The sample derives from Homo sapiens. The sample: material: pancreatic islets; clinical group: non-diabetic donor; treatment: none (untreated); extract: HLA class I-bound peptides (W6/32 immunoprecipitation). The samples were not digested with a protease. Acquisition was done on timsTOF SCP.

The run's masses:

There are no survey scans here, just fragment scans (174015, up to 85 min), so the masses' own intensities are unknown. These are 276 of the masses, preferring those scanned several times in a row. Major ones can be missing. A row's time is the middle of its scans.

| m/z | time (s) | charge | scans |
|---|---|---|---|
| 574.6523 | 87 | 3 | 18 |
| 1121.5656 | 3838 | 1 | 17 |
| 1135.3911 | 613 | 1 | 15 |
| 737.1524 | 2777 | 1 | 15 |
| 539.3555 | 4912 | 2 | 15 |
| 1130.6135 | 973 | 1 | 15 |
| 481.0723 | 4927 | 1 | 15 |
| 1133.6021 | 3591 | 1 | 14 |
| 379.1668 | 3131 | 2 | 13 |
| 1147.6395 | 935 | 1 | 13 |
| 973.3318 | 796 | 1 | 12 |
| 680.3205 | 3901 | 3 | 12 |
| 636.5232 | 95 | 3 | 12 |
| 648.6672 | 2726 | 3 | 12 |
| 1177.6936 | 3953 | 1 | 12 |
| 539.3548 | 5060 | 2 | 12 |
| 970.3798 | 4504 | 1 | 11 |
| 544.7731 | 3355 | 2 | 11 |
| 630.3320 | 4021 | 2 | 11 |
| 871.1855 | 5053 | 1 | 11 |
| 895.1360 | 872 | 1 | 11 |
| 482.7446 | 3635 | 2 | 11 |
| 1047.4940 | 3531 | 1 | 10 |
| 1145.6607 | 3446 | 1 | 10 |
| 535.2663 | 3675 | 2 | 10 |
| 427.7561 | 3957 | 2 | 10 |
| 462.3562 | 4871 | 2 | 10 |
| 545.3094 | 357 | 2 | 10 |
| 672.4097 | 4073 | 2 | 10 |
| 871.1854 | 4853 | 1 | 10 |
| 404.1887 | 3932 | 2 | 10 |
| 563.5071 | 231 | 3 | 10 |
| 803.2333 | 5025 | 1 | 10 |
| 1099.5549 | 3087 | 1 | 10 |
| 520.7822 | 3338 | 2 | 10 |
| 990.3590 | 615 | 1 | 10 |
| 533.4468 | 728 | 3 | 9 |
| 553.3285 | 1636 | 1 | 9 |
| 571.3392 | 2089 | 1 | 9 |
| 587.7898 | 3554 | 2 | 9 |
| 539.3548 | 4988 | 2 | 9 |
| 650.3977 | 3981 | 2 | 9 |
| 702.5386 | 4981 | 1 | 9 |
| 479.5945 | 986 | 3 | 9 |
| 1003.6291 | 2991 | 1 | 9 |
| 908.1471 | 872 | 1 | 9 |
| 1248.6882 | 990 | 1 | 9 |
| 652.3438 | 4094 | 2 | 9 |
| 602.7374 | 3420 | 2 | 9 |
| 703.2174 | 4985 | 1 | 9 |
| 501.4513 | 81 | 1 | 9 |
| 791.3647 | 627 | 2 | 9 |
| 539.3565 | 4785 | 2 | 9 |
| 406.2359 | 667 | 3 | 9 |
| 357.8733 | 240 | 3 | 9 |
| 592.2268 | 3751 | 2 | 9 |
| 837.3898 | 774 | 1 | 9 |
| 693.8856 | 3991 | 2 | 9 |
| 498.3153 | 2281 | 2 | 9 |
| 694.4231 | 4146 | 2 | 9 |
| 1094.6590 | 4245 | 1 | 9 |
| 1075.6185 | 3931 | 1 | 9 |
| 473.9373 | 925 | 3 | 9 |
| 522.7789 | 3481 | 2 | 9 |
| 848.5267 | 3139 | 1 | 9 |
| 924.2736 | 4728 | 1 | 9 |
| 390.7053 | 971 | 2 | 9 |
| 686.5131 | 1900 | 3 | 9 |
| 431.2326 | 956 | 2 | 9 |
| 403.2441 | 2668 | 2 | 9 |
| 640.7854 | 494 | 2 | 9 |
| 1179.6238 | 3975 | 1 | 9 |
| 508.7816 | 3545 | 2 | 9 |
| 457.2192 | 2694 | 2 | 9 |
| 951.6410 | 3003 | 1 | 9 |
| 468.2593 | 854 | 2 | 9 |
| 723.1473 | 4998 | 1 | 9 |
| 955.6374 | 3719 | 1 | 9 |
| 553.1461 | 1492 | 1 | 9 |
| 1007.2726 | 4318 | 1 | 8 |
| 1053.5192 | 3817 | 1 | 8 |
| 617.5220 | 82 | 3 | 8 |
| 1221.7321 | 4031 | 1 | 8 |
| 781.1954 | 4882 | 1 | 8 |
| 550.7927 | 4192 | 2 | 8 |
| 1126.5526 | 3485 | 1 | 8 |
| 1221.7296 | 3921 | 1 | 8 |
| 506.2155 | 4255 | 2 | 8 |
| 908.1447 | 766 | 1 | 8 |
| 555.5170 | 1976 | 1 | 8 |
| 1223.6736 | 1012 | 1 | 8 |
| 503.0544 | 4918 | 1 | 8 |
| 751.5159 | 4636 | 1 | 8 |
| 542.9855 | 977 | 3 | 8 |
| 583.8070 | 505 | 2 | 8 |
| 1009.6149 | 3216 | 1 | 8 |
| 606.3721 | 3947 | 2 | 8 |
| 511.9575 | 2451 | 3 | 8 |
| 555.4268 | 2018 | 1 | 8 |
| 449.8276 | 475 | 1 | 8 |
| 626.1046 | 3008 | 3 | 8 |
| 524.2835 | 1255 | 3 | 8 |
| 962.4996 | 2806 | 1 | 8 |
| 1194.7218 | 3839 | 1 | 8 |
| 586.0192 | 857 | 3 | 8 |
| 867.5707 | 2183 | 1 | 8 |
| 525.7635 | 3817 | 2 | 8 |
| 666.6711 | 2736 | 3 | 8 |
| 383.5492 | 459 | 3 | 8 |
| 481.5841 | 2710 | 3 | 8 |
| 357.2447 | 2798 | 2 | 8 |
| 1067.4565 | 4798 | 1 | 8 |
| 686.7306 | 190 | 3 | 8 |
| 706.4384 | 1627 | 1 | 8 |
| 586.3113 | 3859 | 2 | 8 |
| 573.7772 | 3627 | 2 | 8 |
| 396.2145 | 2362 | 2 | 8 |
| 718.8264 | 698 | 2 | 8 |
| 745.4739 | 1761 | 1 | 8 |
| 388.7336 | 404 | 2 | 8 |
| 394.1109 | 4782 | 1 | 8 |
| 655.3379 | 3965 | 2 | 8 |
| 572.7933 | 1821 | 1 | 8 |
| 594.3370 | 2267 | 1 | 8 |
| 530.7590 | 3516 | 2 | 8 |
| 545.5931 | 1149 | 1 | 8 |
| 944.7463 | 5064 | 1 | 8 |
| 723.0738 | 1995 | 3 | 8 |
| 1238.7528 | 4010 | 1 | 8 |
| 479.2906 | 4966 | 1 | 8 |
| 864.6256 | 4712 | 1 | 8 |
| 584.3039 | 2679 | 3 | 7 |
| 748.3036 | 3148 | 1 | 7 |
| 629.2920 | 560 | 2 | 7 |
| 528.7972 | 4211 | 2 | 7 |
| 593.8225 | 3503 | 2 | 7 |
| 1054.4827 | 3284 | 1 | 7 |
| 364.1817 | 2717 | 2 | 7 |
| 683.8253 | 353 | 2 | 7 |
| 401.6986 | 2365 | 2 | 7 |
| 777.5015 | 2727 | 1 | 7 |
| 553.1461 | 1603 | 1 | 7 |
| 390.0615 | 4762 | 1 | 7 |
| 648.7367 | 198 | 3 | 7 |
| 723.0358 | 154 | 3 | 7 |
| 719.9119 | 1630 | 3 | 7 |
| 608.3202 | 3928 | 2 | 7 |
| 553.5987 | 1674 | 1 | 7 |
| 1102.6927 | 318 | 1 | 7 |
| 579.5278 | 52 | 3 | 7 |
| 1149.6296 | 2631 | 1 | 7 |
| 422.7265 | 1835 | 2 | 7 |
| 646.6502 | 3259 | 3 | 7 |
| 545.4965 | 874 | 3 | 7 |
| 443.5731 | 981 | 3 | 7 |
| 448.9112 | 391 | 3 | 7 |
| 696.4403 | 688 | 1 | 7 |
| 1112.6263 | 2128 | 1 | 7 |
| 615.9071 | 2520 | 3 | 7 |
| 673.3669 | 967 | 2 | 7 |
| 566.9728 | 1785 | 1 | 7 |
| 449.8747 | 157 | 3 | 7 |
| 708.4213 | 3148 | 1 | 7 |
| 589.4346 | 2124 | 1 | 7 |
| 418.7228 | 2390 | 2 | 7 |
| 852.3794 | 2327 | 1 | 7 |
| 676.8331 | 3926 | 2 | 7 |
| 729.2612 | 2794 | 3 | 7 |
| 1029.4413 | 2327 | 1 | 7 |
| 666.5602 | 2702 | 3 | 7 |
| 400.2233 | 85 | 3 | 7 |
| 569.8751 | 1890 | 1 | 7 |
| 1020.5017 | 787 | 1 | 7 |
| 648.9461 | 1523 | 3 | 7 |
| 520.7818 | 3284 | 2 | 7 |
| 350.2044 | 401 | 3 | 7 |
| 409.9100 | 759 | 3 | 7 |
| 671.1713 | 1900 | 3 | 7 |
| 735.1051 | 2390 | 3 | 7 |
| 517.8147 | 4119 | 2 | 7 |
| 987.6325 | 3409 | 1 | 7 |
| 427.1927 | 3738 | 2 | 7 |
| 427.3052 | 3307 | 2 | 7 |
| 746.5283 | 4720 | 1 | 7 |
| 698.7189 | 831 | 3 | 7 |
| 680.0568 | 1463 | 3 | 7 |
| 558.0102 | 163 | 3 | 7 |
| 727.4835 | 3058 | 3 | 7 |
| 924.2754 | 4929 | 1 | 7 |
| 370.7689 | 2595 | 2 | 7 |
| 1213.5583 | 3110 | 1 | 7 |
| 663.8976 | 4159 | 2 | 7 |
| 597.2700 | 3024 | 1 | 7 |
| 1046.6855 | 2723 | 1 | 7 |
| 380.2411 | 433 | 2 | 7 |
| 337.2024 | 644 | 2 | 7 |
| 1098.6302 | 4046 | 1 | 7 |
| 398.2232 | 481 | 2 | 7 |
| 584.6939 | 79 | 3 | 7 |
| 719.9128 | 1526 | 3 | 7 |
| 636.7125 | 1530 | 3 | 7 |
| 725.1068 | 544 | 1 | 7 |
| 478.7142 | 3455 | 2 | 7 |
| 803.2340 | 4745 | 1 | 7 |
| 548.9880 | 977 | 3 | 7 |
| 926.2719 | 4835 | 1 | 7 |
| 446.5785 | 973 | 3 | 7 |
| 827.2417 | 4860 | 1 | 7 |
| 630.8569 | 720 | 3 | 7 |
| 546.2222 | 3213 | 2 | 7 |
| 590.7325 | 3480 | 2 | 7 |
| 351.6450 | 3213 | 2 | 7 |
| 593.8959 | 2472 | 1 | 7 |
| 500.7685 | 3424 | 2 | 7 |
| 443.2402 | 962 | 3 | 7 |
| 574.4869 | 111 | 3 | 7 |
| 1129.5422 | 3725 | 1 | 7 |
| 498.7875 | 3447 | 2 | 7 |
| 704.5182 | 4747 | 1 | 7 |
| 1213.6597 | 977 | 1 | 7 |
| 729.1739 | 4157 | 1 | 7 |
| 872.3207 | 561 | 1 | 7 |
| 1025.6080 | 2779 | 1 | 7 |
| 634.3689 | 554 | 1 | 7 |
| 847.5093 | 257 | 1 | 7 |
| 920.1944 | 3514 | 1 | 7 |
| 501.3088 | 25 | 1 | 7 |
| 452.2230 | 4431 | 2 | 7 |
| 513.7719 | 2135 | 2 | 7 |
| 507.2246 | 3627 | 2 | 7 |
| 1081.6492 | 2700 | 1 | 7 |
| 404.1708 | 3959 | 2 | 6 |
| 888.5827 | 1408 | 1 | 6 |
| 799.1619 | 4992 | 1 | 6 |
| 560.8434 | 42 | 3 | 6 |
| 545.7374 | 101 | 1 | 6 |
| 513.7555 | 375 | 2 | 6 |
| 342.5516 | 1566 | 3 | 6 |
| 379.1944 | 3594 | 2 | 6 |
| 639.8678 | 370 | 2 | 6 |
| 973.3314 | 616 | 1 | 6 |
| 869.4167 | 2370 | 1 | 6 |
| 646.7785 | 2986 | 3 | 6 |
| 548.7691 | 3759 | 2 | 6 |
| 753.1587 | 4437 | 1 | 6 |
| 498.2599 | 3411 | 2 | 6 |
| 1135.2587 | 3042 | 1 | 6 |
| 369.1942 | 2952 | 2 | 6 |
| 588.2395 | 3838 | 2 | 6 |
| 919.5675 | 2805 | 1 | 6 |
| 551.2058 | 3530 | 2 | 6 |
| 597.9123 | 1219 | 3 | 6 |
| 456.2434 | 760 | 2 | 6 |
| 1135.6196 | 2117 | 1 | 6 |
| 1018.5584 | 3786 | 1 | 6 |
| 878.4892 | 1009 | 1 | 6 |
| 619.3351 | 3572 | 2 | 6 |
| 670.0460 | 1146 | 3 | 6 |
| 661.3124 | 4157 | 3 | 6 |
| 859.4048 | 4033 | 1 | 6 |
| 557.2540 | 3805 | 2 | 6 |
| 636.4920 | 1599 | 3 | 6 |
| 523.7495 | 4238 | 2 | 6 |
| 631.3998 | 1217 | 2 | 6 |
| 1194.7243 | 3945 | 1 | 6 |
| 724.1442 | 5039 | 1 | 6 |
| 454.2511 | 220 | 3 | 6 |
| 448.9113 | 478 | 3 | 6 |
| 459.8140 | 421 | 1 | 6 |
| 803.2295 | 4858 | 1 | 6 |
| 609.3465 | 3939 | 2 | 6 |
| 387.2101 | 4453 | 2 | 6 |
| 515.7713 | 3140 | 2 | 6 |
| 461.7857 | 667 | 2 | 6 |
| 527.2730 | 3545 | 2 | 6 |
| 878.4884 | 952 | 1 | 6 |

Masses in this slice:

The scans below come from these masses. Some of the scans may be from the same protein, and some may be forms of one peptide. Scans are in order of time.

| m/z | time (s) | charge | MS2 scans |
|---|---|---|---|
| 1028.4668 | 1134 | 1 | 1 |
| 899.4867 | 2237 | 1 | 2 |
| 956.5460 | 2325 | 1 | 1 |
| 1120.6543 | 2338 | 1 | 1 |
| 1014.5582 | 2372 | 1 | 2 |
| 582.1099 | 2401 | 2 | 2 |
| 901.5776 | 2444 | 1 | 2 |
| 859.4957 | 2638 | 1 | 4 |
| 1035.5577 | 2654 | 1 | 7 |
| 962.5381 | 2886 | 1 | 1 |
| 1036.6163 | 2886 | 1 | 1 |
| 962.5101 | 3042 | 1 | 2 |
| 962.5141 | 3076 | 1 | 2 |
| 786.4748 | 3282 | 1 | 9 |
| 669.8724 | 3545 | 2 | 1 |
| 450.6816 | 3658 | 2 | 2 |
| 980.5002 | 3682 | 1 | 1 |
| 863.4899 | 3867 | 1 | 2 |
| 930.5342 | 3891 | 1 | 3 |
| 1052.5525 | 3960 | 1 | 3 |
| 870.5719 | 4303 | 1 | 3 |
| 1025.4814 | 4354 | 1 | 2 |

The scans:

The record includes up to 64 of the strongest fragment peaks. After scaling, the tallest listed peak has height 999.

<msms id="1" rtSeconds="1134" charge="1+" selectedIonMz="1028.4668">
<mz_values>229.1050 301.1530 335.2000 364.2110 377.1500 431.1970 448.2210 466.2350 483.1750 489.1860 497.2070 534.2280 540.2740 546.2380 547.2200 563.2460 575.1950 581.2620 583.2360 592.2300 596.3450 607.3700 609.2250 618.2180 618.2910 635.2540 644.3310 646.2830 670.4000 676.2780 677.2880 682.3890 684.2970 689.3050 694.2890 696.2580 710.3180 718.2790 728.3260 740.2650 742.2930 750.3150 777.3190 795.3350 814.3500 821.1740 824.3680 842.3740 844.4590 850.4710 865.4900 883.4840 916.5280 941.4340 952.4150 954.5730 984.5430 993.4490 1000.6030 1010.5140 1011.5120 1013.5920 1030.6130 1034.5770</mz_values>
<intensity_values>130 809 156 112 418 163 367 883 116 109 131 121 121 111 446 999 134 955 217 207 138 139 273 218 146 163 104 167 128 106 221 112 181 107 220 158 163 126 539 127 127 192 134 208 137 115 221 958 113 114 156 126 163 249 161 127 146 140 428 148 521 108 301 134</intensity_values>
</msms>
Fragment ions: y3 +TSK (335.2000), y4 +M (466.2350), y5 +D (581.2620), y6 +F (728.3260), y7 +N (842.3740), y8 +V (941.4340), b3 +SVN (301.1530), b4 +F (448.2210), b5 +D (563.2460), b6 +M (694.2890), b7 +T (795.3350), y6-H2O (710.3180), y7-H2O (824.3680), b4-NH3 (431.1970), b6-H2O (676.2780), b7-H2O (777.3190), internal NFD (377.1500)
Match: SVNFDMTSK (confidence 0.99)
From: Programmed cell death 6-interacting protein (PDCD6IP, Q8WUM4)

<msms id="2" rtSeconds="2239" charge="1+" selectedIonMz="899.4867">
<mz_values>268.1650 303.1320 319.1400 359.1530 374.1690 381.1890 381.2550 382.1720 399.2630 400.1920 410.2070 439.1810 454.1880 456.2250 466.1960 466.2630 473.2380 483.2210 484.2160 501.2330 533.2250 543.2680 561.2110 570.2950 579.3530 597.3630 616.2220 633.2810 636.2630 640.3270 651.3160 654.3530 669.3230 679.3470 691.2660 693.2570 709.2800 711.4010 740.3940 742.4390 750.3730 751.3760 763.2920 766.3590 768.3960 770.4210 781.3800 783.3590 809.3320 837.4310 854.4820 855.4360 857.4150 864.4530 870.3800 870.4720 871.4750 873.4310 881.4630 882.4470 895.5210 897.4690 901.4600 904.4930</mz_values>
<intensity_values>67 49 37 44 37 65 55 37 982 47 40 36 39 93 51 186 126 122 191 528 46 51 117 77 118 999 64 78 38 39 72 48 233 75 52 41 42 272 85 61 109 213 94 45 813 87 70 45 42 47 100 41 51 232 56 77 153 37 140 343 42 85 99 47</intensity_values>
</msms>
Fragment ions: y4 (399.2630), y6 +PT (597.3630), y7 +N (711.4010), b3 +TSN (303.1320), b5 +PT (501.2330), b7 +PA (669.3230), b8 +V (768.3960), y4-H2O (381.2550), y6-H2O (579.3530), b4-H2O (382.1720), b5-H2O (483.2210), b7-H2O (651.3160), b8-H2O (750.3730), b8-NH3 (751.3760), a5 (473.2380), a8 (740.3940), internal PAV (268.1650), internal NPTP (410.2070), internal PTPAV (466.2630)
Match: TSNPTPAVL (confidence 0.99)
From: F-BAR domain only protein 2 (FCHO2, Q0JRZ9)

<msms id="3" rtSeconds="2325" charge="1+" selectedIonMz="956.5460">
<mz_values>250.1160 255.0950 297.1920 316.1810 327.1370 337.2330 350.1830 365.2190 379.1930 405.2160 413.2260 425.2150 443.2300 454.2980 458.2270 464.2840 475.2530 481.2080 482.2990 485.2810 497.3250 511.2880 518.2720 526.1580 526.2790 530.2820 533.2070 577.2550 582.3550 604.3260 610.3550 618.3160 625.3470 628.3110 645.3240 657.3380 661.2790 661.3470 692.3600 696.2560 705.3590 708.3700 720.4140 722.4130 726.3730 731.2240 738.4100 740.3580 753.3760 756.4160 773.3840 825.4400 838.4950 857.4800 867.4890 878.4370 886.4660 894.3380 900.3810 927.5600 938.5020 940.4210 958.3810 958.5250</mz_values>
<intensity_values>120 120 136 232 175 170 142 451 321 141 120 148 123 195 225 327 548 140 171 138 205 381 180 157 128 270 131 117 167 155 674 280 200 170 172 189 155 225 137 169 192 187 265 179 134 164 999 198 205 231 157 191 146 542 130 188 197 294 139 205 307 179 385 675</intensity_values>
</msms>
Fragment ions: y4 (475.2530), y6 +SV (661.3470), y8 +PV (857.4800), b5 (482.2990), b6 +Q (610.3550), b7 +Q (738.4100), b8 +S (825.4400), y4-NH3 (458.2270), b4-H2O (365.2190), b5-H2O (464.2840), b7-H2O (720.4140), a5 (454.2980), a6 (582.3550), parent-H2O (938.5020), internal SVQQ (443.2300), internal PVSVQ (511.2880)
Match: VPVSVQQSL (confidence 0.99)
From: Programmed cell death 6-interacting protein (PDCD6IP, Q8WUM4)

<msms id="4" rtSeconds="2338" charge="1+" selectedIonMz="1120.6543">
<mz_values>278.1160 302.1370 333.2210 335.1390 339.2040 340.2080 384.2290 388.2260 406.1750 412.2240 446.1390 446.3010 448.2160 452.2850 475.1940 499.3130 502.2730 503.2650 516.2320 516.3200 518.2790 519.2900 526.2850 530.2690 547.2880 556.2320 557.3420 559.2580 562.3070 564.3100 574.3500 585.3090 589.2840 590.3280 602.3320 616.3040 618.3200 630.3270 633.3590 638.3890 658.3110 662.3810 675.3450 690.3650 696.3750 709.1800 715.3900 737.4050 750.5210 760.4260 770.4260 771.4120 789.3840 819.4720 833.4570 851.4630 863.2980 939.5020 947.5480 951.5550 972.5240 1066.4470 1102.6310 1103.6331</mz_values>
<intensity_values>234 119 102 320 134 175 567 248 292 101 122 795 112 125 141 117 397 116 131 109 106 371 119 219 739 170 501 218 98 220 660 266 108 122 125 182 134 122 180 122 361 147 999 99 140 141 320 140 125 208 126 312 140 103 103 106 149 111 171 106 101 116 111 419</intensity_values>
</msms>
Fragment ions: y3 +SVK (333.2210), y4 +I (446.3010), y5 +Q (574.3500), y6 +Y (737.4050), y7 +N (851.4630), b4 (384.2290), b5 +Y (547.2880), b6 +Q (675.3450), y5-NH3 (557.3420), y7-H2O (833.4570), b5-NH3 (530.2690), b6-NH3 (658.3110), b7-H2O (770.4260), b7-NH3 (771.4120), a5 (519.2900), parent-H2O (1102.6310), parent-NH3 (1103.6331), internal NY (278.1160), internal NYQ (406.1750)
Match: GLVNYQISVK (confidence 0.95)
From: Beta-glucuronidase (GUSB, P08236)

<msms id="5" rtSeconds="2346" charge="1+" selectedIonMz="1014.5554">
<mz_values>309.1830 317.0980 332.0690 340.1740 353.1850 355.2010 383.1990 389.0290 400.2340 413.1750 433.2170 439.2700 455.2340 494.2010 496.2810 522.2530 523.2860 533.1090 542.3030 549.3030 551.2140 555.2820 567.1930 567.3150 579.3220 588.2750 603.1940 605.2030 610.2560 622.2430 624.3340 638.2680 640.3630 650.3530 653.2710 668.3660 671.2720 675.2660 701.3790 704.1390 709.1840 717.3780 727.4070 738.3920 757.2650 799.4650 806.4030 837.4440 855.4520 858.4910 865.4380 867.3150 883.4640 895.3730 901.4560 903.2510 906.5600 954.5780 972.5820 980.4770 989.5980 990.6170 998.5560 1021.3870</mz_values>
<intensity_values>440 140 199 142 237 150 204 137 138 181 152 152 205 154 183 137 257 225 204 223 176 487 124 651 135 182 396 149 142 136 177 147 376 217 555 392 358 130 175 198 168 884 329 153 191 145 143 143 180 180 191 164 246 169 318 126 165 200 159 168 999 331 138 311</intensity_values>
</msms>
Fragment ions: y7 (717.3780), y9 +PS (901.4560), b5 (496.2810), b6 +A (567.3150), b7 +T (668.3660), b9 +SQ (883.4640), b6-H2O (549.3030), b7-H2O (650.3530), b9-H2O (865.4380), a7 (640.3630), a9 (855.4520), internal PSPT (383.1990), internal PSPTAT (555.2820)
Match: LPSPTATSQL (confidence 0.99)
From: Heterogeneous nuclear ribonucleoprotein K (HNRNPK, P61978)

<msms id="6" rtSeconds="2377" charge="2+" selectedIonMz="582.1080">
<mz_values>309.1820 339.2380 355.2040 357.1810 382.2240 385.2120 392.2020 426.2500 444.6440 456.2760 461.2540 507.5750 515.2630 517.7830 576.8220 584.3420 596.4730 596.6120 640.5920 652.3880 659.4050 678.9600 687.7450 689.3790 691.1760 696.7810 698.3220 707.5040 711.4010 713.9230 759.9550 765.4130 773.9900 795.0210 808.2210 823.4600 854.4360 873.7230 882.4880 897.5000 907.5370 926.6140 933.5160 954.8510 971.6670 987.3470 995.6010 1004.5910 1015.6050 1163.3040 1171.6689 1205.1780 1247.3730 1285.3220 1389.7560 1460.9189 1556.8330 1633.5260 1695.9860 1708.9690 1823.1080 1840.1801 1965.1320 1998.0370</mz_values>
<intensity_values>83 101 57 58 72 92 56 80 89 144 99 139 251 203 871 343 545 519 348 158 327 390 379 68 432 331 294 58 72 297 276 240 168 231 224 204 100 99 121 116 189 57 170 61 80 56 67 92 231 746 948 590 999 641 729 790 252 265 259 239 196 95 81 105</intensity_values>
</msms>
Fragment ions: nothing assigned
Match: no reliable match

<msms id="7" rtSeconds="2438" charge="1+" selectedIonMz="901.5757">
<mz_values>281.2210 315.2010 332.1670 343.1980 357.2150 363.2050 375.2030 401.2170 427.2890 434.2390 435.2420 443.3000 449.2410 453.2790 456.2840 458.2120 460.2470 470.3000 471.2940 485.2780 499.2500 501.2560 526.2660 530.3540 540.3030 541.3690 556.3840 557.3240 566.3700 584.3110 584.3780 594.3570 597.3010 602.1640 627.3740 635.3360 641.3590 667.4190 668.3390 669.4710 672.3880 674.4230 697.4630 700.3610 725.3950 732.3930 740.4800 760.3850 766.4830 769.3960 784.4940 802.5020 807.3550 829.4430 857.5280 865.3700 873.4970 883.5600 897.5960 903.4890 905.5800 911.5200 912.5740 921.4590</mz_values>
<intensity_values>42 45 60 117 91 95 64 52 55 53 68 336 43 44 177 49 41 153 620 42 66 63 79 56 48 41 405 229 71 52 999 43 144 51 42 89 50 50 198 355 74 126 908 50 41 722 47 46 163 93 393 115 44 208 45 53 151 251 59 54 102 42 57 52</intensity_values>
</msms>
Fragment ions: y5 (530.3540), b3 +KVS (315.2010), b5 +GV (471.2940), b6 +I (584.3780), b7 +L (697.4630), b8 +S (784.4940), b5-H2O (453.2790), b6-H2O (566.3700), b8-H2O (766.4830), a5 (443.3000), a6 (556.3840), a7 (669.4710), parent-H2O (883.5600), internal VSGV (343.1980), internal SGVI (357.2150)
Match: KVSGVILSV (confidence 0.99)
From: H(+)/Cl(-) exchange transporter 7 (CLCN7, P51798)
Probable second peptide in the scan: APPPAYATL, 1+, precursor 900.49. Ions: b4 (363.2050), b5 (434.2390), b6 (597.3010), y6 (635.3360), b7 (668.3390), y7 (732.3930), b8 (769.3960), y8 (829.4430)

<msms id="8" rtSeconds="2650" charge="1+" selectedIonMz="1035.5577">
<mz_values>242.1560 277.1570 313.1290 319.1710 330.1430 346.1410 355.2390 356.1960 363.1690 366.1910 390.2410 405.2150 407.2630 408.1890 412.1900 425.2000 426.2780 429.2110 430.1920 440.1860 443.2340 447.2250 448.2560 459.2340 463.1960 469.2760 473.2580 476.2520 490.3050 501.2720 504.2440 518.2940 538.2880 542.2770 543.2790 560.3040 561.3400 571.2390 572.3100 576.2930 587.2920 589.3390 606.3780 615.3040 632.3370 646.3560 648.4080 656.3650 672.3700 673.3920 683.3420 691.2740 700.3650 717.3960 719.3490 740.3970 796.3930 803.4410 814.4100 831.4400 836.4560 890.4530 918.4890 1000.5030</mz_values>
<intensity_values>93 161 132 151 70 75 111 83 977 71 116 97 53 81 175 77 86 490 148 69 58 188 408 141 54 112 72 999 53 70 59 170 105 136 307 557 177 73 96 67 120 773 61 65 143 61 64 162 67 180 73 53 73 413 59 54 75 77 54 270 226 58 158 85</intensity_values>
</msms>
Fragment ions: y4 (447.2250), y5 +L (560.3040), y6 +L (673.3920), y7 +Y (836.4560), b3 +AQY (363.1690), b4 +L (476.2520), b5 +L (589.3390), b6 +Q (717.3960), b7 +N (831.4400), y4-H2O (429.2110), y4-NH3 (430.1920), y5-NH3 (543.2790), y6-NH3 (656.3650), b5-NH3 (572.3100), b6-NH3 (700.3650), b7-NH3 (814.4100), a4 (448.2560), a5 (561.3400), a7 (803.4410), internal LQ (242.1560), internal YL (277.1570), internal QNS (330.1430), internal LLQ (355.2390), internal LQN (356.1960), internal YLL (390.2410), internal QYL (405.2150), internal LQNS (443.2340), internal LLQN (469.2760), internal QYLL (518.2940)
Match: AQYLLQNSV (confidence 0.99)
From: Heterogeneous nuclear ribonucleoprotein K (HNRNPK, P61978)

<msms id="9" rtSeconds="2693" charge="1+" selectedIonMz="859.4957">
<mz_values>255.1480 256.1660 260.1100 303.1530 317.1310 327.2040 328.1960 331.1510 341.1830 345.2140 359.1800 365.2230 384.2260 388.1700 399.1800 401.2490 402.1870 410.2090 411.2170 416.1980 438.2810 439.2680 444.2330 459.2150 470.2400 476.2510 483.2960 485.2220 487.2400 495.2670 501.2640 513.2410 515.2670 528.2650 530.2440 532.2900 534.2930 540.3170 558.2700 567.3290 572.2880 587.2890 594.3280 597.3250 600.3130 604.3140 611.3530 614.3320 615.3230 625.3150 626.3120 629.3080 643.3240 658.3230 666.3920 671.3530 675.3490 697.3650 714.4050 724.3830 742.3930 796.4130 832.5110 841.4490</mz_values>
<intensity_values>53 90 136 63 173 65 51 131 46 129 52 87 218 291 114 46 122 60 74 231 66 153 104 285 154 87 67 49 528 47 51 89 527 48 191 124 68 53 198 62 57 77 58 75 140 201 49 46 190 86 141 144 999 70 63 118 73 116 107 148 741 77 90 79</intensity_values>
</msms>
Fragment ions: y3 +QVV (345.2140), y4 +M (476.2510), y6 +AG (604.3140), y7 +A (675.3490), b3 +ALA (256.1660), b4 +A (327.2040), b5 +G (384.2260), b6 +M (515.2670), b7 +Q (643.3240), b8 +V (742.3930), y6-NH3 (587.2890), y7-NH3 (658.3230), b7-H2O (625.3150), b8-H2O (724.3830), a7 (615.3230), a8 (714.4050), internal MQ (260.1100), internal GMQ (317.1310), internal MQV (359.1800), internal AGMQ (388.1700), internal GMQV (416.1980)
Match: ALAAGMQVV (confidence 0.90)
From: Pseudouridine-5'-phosphatase (PUDP, Q08623)

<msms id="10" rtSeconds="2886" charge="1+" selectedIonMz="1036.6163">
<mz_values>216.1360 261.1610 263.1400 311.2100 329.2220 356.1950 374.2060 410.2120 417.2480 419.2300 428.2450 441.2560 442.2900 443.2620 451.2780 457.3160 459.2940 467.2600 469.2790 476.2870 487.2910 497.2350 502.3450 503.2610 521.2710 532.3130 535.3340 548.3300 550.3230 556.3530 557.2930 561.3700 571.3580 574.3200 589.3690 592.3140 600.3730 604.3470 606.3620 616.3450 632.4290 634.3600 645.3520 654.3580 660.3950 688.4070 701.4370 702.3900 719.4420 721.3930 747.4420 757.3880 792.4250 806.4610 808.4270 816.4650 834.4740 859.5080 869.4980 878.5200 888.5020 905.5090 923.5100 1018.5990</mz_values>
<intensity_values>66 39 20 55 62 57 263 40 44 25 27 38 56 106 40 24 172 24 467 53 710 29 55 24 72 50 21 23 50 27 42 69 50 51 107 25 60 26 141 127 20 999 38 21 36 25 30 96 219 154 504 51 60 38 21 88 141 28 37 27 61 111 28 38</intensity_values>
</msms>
Fragment ions: y5 (550.3230), y8 +SKI (878.5200), b4 (374.2060), b5 +I (487.2910), b6 +F (634.3600), b7 +I (747.4420), b8 +S (834.4740), b9 +A (905.5090), y5-H2O (532.3130), b5-H2O (469.2790), b6-H2O (616.3450), b8-H2O (816.4650), b9-NH3 (888.5020), a5 (459.2940), a6 (606.3620), a7 (719.4420), parent-H2O (1018.5990), internal SK (216.1360), internal IF (261.1610), internal SKI-H2O (311.2100), internal SKI (329.2220), internal FISA (419.2300), internal SKIF (476.2870), internal KIFI (502.3450)
Match: SASKIFISAL (confidence 0.99)
From: Protein YIPF5 (YIPF5, Q969M3)

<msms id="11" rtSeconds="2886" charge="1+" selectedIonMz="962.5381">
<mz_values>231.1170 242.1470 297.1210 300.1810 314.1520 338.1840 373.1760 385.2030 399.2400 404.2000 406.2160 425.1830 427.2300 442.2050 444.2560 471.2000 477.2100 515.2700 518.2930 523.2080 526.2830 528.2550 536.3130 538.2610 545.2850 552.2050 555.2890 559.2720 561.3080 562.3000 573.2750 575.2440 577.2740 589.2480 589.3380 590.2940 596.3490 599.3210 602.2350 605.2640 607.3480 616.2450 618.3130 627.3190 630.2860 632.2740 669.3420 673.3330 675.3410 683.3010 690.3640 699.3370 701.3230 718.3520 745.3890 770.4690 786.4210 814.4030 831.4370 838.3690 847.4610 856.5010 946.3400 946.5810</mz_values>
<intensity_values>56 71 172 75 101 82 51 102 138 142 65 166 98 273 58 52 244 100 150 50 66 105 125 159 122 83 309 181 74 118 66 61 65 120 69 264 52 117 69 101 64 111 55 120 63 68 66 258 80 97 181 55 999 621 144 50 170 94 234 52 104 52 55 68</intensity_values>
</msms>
Fragment ions: y4 (536.3130), y5 +A (607.3480), b2 +IQ (242.1470), b4 +NA (427.2300), b5 +Q (555.2890), b6 +Y (718.3520), b7 +L (831.4370), y4-H2O (518.2930), b5-NH3 (538.2610), b6-NH3 (701.3230), b7-NH3 (814.4030), a4 (399.2400), a6 (690.3640), internal QNAQ (442.2050), internal NAQY (477.2100)
Match: IQNAQYLL (confidence 0.99)
From: Heterogeneous nuclear ribonucleoprotein K (HNRNPK, P61978)

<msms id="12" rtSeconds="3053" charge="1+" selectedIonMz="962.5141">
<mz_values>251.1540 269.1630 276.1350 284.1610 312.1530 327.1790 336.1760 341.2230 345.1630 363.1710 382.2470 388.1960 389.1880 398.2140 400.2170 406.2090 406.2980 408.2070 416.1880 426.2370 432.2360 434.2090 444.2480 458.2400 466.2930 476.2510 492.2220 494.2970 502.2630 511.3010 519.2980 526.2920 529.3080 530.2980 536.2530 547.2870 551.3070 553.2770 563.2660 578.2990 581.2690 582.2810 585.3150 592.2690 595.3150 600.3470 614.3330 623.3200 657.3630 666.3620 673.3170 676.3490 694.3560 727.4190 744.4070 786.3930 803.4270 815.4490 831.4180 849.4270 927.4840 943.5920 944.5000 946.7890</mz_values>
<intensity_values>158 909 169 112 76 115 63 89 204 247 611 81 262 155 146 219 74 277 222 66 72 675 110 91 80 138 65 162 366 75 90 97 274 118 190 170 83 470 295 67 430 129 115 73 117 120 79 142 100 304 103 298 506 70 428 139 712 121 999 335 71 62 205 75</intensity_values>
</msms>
Fragment ions: y2 +HI (269.1630), y3 +L (382.2470), y4 +F (529.3080), y5 +A (600.3470), y6 +G (657.3630), y7 +S (744.4070), y8 +A (815.4490), b4 (363.1710), b5 +A (434.2090), b6 +F (581.2690), b7 +L (694.3560), b8 +H (831.4180), y2-H2O (251.1540), y4-H2O (511.3010), b4-H2O (345.1630), b5-H2O (416.1880), b6-H2O (563.2660), b7-H2O (676.3490), a5 (406.2090), a6 (553.2770), a7 (666.3620), a8 (803.4270), parent-H2O (944.5000), internal GAF (276.1350), internal FLH (398.2140), b6 M+1 (582.2810)
Match: FASGAFLHI (confidence 0.99)
From: Programmed cell death 6-interacting protein (PDCD6IP, Q8WUM4)

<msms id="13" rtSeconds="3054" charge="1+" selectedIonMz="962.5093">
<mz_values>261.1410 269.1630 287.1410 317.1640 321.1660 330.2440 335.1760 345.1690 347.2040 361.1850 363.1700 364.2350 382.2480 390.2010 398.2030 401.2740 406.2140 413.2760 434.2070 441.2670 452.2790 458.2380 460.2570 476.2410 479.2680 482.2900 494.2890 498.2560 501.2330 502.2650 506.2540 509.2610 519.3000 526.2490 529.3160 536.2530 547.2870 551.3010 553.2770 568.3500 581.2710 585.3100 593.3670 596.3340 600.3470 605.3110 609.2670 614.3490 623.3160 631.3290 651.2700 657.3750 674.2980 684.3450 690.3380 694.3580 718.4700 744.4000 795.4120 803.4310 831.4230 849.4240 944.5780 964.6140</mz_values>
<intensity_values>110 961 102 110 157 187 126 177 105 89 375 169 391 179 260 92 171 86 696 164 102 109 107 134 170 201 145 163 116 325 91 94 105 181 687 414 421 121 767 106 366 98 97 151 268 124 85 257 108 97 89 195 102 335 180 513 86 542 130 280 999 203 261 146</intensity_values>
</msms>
The same precursor as scan 12 and at about the same time. Shared peaks include scan 12's b7, b8, y2, y3, y4, y5, y6 and y7.
Fragment ions: y2 +HI (269.1630), y3 +L (382.2480), y4 +F (529.3160), y5 +A (600.3470), y6 +G (657.3750), y7 +S (744.4000), b4 (363.1700), b5 +A (434.2070), b6 +F (581.2710), b7 +L (694.3580), b8 +H (831.4230), y3-H2O (364.2350), a4 (335.1760), a5 (406.2140), a6 (553.2770), a8 (803.4310), internal ASGA (287.1410)
Match: FASGAFLHI (confidence 0.99)
From: Programmed cell death 6-interacting protein (PDCD6IP, Q8WUM4)

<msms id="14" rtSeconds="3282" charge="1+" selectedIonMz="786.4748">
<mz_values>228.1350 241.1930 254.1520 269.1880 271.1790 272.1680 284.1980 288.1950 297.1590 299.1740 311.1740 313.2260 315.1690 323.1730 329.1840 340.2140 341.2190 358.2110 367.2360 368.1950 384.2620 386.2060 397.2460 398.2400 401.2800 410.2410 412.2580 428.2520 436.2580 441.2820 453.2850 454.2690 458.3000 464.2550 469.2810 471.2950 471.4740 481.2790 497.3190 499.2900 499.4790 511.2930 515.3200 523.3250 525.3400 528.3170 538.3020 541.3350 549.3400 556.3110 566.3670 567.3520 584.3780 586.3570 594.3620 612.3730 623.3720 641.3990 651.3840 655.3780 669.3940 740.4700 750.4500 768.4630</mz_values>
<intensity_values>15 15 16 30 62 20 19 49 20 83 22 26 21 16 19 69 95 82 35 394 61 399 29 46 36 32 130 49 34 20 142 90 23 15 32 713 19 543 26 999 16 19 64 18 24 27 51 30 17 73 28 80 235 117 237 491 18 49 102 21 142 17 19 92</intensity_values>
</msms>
Fragment ions: y3 +IGV (288.1950), y4 +I (401.2800), y5 +G (458.3000), y6 +G (515.3200), y7 +A (586.3570), b3 +SLA (272.1680), b4 +G (329.1840), b5 +G (386.2060), b6 +I (499.2900), b7 +I (612.3730), b8 +G (669.3940), b4-H2O (311.1740), b5-H2O (368.1950), b6-H2O (481.2790), b7-H2O (594.3620), b8-H2O (651.3840), a5 (358.2110), a6 (471.2950), a7 (584.3780), a8 (641.3990), parent-H2O (768.4630), internal GGI (228.1350), internal GII (284.1980), internal LAGG (299.1740), internal GGII (341.2190)
Match: SLAGGIIGV (confidence 0.99)
From: Heterogeneous nuclear ribonucleoprotein K (HNRNPK, P61978)

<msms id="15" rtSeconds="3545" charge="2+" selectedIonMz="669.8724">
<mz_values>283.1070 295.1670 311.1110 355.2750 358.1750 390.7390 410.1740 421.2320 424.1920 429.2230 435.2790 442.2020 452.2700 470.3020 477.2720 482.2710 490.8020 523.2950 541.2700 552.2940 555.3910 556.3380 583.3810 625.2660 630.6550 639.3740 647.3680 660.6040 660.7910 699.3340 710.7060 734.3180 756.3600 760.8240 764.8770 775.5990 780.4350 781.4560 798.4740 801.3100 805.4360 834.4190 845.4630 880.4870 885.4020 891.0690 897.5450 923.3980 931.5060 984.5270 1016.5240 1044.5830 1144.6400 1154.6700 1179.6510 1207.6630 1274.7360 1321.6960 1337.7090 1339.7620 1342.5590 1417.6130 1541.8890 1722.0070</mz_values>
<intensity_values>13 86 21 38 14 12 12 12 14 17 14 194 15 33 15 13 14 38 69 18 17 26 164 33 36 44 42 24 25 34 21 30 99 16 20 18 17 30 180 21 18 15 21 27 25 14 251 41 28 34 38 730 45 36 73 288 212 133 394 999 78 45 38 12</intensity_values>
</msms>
Fragment ions: y2 +YL (295.1670), y3 +M[Oxidation] (442.2020), y4 +V (541.2700), y6 +SQ (756.3600), b3 +KLI (355.2750), b4 +D (470.3020), b5 +L (583.3810), b7 +SQ (798.4740), b8 +V (897.5450), b9 +M[Oxidation] (1044.5830), b10 +Y (1207.6630), y3-H2O (424.1920), y4-CH4SO (477.2720), b7-NH3 (781.4560), b7-H2O^2 (390.7390), a5 (555.3910), a10 (1179.6510), internal M[Oxidation]Y (311.1110), internal VM[Oxidation]Y (410.1740)
Match: KLIDLSQVM[Oxidation]YL (confidence 0.99)
From: Metastasis-associated in colon cancer protein 1 (MACC1, Q6ZN28)

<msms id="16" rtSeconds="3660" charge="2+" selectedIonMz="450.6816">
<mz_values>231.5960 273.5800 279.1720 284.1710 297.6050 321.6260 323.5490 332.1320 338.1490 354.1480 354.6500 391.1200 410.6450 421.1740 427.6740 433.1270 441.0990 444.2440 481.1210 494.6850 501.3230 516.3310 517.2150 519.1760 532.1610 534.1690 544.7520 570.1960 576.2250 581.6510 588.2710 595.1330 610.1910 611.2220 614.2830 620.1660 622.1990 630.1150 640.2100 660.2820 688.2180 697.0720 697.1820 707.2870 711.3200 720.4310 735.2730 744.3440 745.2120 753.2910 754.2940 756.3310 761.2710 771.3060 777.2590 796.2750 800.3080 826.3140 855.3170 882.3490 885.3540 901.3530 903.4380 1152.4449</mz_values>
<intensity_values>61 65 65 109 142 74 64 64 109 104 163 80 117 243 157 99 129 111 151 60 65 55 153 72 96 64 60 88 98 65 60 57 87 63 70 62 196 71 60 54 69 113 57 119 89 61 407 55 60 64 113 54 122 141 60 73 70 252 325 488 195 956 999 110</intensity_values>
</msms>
Fragment ions: nothing assigned
Match: unassigned

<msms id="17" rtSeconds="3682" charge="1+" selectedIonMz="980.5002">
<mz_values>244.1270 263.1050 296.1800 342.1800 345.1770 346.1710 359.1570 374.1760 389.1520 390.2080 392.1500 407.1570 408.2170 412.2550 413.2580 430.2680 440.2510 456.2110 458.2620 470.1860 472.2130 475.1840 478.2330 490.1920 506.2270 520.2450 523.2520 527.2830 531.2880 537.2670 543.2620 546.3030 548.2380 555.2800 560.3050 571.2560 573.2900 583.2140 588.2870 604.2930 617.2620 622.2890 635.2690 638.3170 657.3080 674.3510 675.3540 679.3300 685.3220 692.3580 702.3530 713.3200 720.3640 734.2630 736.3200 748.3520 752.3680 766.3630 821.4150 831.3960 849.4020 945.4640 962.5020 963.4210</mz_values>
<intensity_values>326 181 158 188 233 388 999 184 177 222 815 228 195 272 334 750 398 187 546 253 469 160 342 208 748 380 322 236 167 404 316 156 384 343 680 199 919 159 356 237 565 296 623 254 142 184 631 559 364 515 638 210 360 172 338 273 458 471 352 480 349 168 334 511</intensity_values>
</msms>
Fragment ions: y3 +FEL (408.2170), y4 +D (523.2520), y6 +GV (679.3300), y7 +S (766.3630), b5 (458.2620), b6 +D (573.2900), b7 +F (720.3640), b8 +E (849.4020), y3-H2O (390.2080), y5-H2O (604.2930), y7-H2O (748.3520), b5-H2O (440.2510), b6-H2O (555.2800), b7-H2O (702.3530), b8-H2O (831.3960), a5 (430.2680), a7 (692.3580), a8 (821.4150), parent-H2O (962.5020), internal SGV (244.1270), internal SGVD (359.1570), internal DFE (392.1500)
Match: TLSGVDFEL (confidence 0.99)
From: F-BAR domain only protein 2 (FCHO2, Q0JRZ9)

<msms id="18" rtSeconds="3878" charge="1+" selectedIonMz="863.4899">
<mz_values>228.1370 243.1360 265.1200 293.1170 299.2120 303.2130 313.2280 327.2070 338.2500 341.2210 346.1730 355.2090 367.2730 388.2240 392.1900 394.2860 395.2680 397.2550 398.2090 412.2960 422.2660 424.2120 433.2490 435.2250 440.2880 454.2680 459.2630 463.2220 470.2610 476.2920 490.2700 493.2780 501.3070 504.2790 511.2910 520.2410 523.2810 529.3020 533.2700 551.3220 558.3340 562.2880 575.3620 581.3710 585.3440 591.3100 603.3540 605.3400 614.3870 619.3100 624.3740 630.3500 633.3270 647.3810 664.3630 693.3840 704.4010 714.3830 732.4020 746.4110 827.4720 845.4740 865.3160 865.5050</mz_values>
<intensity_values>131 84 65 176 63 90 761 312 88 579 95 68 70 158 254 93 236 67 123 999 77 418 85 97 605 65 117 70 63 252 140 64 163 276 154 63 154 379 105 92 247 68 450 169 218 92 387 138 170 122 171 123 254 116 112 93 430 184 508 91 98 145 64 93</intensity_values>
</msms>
Fragment ions: y3 +YEL (424.2120), y4 +V (523.2810), y6 +GL (693.3840), b3 +GLG (228.1370), b4 +L (341.2210), b5 +V (440.2880), b6 +Y (603.3540), b7 +E (732.4020), y2-H2O (243.1360), b6-H2O (585.3440), b7-H2O (714.3830), a4 (313.2280), a5 (412.2960), a6 (575.3620), a7 (704.4010), parent-H2O (845.4740), internal VYE (392.1900), internal GLVY (433.2490)
Match: GLGLVYEL (confidence 0.98)
From: Proteasome adapter and scaffold protein ECM29 (ECPAS, Q5VYK3)

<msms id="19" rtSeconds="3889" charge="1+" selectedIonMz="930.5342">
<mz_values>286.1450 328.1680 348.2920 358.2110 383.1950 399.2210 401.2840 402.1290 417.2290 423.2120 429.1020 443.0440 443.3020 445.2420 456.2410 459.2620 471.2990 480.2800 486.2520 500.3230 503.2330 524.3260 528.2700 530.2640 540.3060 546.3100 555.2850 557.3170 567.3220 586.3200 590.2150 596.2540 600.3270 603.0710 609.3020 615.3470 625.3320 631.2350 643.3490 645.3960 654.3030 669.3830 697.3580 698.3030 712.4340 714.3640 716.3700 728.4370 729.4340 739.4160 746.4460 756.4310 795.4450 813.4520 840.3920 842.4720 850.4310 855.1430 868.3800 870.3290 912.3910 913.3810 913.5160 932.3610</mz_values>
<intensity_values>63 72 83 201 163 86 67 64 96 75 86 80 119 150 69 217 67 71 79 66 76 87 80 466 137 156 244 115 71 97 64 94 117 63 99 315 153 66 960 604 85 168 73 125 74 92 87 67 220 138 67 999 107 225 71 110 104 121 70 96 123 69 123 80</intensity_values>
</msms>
Fragment ions: y4 (401.2840), y6 +PF (645.3960), y7 +T (746.4460), b3 +SPT (286.1450), b4 +P (383.1950), b5 +F (530.2640), b6 +I (643.3490), b7 +I (756.4310), b8 +G (813.4520), y7-H2O (728.4370), b6-H2O (625.3320), b8-H2O (795.4450), a6 (615.3470), parent-NH3 (913.5160), internal PFI (358.2110), internal TPFI (459.2620), internal PFII (471.2990)
Match: SPTPFIIGV (confidence 0.99)
From: Myotubularin-related protein 13 (SBF2, Q86WG5)

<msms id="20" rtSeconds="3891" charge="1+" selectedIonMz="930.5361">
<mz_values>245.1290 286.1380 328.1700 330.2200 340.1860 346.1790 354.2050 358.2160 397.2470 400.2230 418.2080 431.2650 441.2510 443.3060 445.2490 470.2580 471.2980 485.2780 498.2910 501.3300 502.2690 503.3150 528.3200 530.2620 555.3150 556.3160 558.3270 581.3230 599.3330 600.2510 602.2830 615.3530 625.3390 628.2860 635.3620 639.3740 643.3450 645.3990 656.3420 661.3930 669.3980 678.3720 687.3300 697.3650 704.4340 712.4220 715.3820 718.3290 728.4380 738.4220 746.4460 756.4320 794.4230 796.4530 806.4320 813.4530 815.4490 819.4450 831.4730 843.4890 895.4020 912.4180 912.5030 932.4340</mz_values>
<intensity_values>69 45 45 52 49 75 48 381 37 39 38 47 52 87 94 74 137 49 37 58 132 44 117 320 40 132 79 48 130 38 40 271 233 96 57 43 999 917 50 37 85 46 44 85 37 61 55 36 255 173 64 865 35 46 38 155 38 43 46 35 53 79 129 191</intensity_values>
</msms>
Same precursor as scan 19 and at about the same time. Shared peaks include scan 19's b3, b5, b6, b7, b8, y6 and y7.
Fragment ions: y6 (645.3990), y7 +T (746.4460), b3 +SPT (286.1380), b5 +PF (530.2620), b6 +I (643.3450), b7 +I (756.4320), b8 +G (813.4530), y7-H2O (728.4380), b6-H2O (625.3390), b7-H2O (738.4220), a5 (502.2690), a6 (615.3530), internal PF (245.1290), internal TPF-H2O (328.1700), internal TPF (346.1790), internal PFI (358.2160), internal FIIG (431.2650), internal PFII (471.2980), internal PFIIG (528.3200), internal PTPFI (556.3160), internal PTPFII (669.3980)
Match: SPTPFIIGV (confidence 0.99)
From: Myotubularin-related protein 13 (SBF2, Q86WG5)

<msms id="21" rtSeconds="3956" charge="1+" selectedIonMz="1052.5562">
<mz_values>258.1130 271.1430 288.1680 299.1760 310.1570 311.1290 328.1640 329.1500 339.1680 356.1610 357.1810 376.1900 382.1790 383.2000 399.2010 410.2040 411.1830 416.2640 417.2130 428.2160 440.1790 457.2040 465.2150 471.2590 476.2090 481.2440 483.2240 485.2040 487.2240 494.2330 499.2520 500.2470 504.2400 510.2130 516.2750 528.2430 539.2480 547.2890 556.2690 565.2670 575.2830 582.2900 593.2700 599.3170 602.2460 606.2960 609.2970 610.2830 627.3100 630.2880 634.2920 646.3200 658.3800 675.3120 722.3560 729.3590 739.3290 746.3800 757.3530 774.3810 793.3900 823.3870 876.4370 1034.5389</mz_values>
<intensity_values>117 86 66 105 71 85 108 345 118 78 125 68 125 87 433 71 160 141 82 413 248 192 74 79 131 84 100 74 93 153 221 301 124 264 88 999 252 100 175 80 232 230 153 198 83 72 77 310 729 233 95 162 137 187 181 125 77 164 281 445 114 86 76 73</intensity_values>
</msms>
Fragment ions: b3 +AQA (271.1430), b4 +Q (399.2010), b5 +E (528.2430), b6 +V (627.3100), b7 +F (774.3810), b4-NH3 (382.1790), b6-H2O (609.2970), b6-NH3 (610.2830), b7-NH3 (757.3530), a5 (500.2470), a6 (599.3170), a7 (746.3800), parent-H2O (1034.5389), internal QAQ (328.1640), internal AQE (329.1500), internal QEV-H2O (339.1680), internal QEV (357.1810), internal EVF (376.1900), internal AQEV (428.2160), internal QAQE (457.2040), internal QEVF (504.2400)
Match: AQAQEVFFL (confidence 0.99)
From: Programmed cell death 6-interacting protein (PDCD6IP, Q8WUM4)

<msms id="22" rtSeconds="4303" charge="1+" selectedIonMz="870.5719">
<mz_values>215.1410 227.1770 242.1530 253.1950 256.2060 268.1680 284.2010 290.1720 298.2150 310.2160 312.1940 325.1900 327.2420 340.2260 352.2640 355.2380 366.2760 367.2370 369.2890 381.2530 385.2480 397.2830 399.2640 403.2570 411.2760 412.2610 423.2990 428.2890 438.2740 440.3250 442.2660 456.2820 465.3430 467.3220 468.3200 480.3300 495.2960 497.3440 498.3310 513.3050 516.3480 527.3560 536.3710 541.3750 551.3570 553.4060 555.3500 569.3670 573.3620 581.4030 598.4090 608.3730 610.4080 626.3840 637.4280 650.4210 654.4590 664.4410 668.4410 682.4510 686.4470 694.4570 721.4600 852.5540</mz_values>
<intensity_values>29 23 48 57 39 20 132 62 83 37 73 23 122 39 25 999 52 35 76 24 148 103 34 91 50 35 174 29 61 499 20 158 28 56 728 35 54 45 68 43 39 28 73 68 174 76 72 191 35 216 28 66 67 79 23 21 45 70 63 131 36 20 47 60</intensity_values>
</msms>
Fragment ions: y3 +TGL (290.1720), y4 +L (403.2570), y6 +GI (573.3620), y7 +I (686.4470), b3 +ALI (298.2150), b4 +G (355.2380), b5 +I (468.3200), b6 +L (581.4030), b7 +T (682.4510), y4-H2O (385.2480), y5-H2O (498.3310), y6-H2O (555.3500), y7-H2O (668.4410), b7-H2O (664.4410), b8-H2O (721.4600), a4 (327.2420), a5 (440.3250), a6 (553.4060), a7 (654.4590), parent-H2O (852.5540), internal LT (215.1410), internal LI (227.1770), internal LIG (284.2010), internal LIGI (397.2830)
Match: ALIGILTGL (confidence 0.80); LLAGLLTGL (confidence 0.10); IALGLLTAV (confidence 0.05)
From: H(+)/Cl(-) exchange transporter 7 (CLCN7, P51798), if the peptide is right

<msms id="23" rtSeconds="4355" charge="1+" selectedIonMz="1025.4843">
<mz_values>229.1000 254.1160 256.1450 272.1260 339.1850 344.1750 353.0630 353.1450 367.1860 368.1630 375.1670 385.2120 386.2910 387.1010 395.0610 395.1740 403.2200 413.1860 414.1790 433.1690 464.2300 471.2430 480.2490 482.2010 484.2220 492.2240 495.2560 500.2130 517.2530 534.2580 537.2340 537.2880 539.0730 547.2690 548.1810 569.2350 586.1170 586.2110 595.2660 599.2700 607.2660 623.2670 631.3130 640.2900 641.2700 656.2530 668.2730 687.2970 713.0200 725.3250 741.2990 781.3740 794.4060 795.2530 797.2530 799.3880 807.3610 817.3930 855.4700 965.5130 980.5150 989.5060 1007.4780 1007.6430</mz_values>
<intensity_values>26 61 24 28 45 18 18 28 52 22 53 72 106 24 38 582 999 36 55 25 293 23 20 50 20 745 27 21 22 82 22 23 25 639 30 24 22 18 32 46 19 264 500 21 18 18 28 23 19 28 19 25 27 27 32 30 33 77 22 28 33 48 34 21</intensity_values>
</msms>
Fragment ions: y4 (403.2200), y5 +M (534.2580), y6 +P (631.3130), y7 +W (817.3930), b3 +[Gln->pyro-Glu]-QPW (395.1740), b4 +P (492.2240), b5 +M (623.2670), b7 +PS (807.3610), y4-H2O (385.2120), y7-H2O (799.3880), a4 (464.2300), a5 (595.2660), parent-H2O (1007.4780), internal PM (229.1000), internal PSS-H2O (254.1160), internal PSS (272.1260), internal PMPS (413.1860), internal PMPSS (500.2130)
Match: [Gln->pyro-Glu]-QPWPMPSSL (confidence 0.99)
From: NAD-capped RNA hydrolase NUDT12 (NUDT12, Q9BQG2)

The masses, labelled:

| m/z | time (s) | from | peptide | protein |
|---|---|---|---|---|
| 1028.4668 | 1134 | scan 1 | SVNFDMTSK | PDCD6IP |
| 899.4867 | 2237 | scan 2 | TSNPTPAVL | FCHO2 |
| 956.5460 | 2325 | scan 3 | VPVSVQQSL | PDCD6IP |
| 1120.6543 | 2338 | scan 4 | GLVNYQISVK | GUSB |
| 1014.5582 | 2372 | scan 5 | LPSPTATSQL | HNRNPK |
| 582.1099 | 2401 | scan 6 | unknown | - |
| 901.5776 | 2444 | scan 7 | KVSGVILSV | CLCN7 |
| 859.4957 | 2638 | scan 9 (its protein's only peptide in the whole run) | ALAAGMQVV | PUDP (rests on one peptide) |
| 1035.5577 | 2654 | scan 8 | AQYLLQNSV | HNRNPK |
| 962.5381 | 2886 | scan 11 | IQNAQYLL | HNRNPK |
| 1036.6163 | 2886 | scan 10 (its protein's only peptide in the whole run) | SASKIFISAL | YIPF5 (rests on one peptide) |
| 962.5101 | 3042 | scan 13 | FASGAFLHI | PDCD6IP |
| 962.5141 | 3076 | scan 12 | FASGAFLHI | PDCD6IP |
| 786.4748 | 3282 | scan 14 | SLAGGIIGV | HNRNPK |
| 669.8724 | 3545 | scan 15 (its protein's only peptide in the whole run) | KLIDLSQVM[Oxidation]YL | MACC1 (rests on one peptide) |
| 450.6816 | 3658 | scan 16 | unknown | - |
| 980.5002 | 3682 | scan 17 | TLSGVDFEL | FCHO2 |
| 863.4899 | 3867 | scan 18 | GLGLVYEL | ECPAS |
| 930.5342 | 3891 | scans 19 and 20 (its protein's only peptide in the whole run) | SPTPFIIGV | SBF2 (rests on one peptide) |
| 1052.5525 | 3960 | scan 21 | AQAQEVFFL | PDCD6IP |
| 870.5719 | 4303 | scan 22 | ALIGILTGL (uncertain) | CLCN7, if the peptide is right |
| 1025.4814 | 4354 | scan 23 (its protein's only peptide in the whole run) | [Gln->pyro-Glu]-QPWPMPSSL | NUDT12 (rests on one peptide) |

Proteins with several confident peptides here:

- Scans 1, 3, 12, 13 and 21: 4 peptides of Programmed cell death 6-interacting protein (PDCD6IP, Q8WUM4). These scans cover residues 155-163, 193-201, 359-367 and 575-583 of its 868 residues.
- Scans 2 and 17: 2 peptides of F-BAR domain only protein 2 (FCHO2, Q0JRZ9). These scans cover residues 586-594 and 779-787 of its 810 residues.
- Scans 5, 8, 11 and 14: 4 peptides of Heterogeneous nuclear ribonucleoprotein K (HNRNPK, P61978). These scans cover residues 114-123, 154-162 and 444-455 of its 463 residues.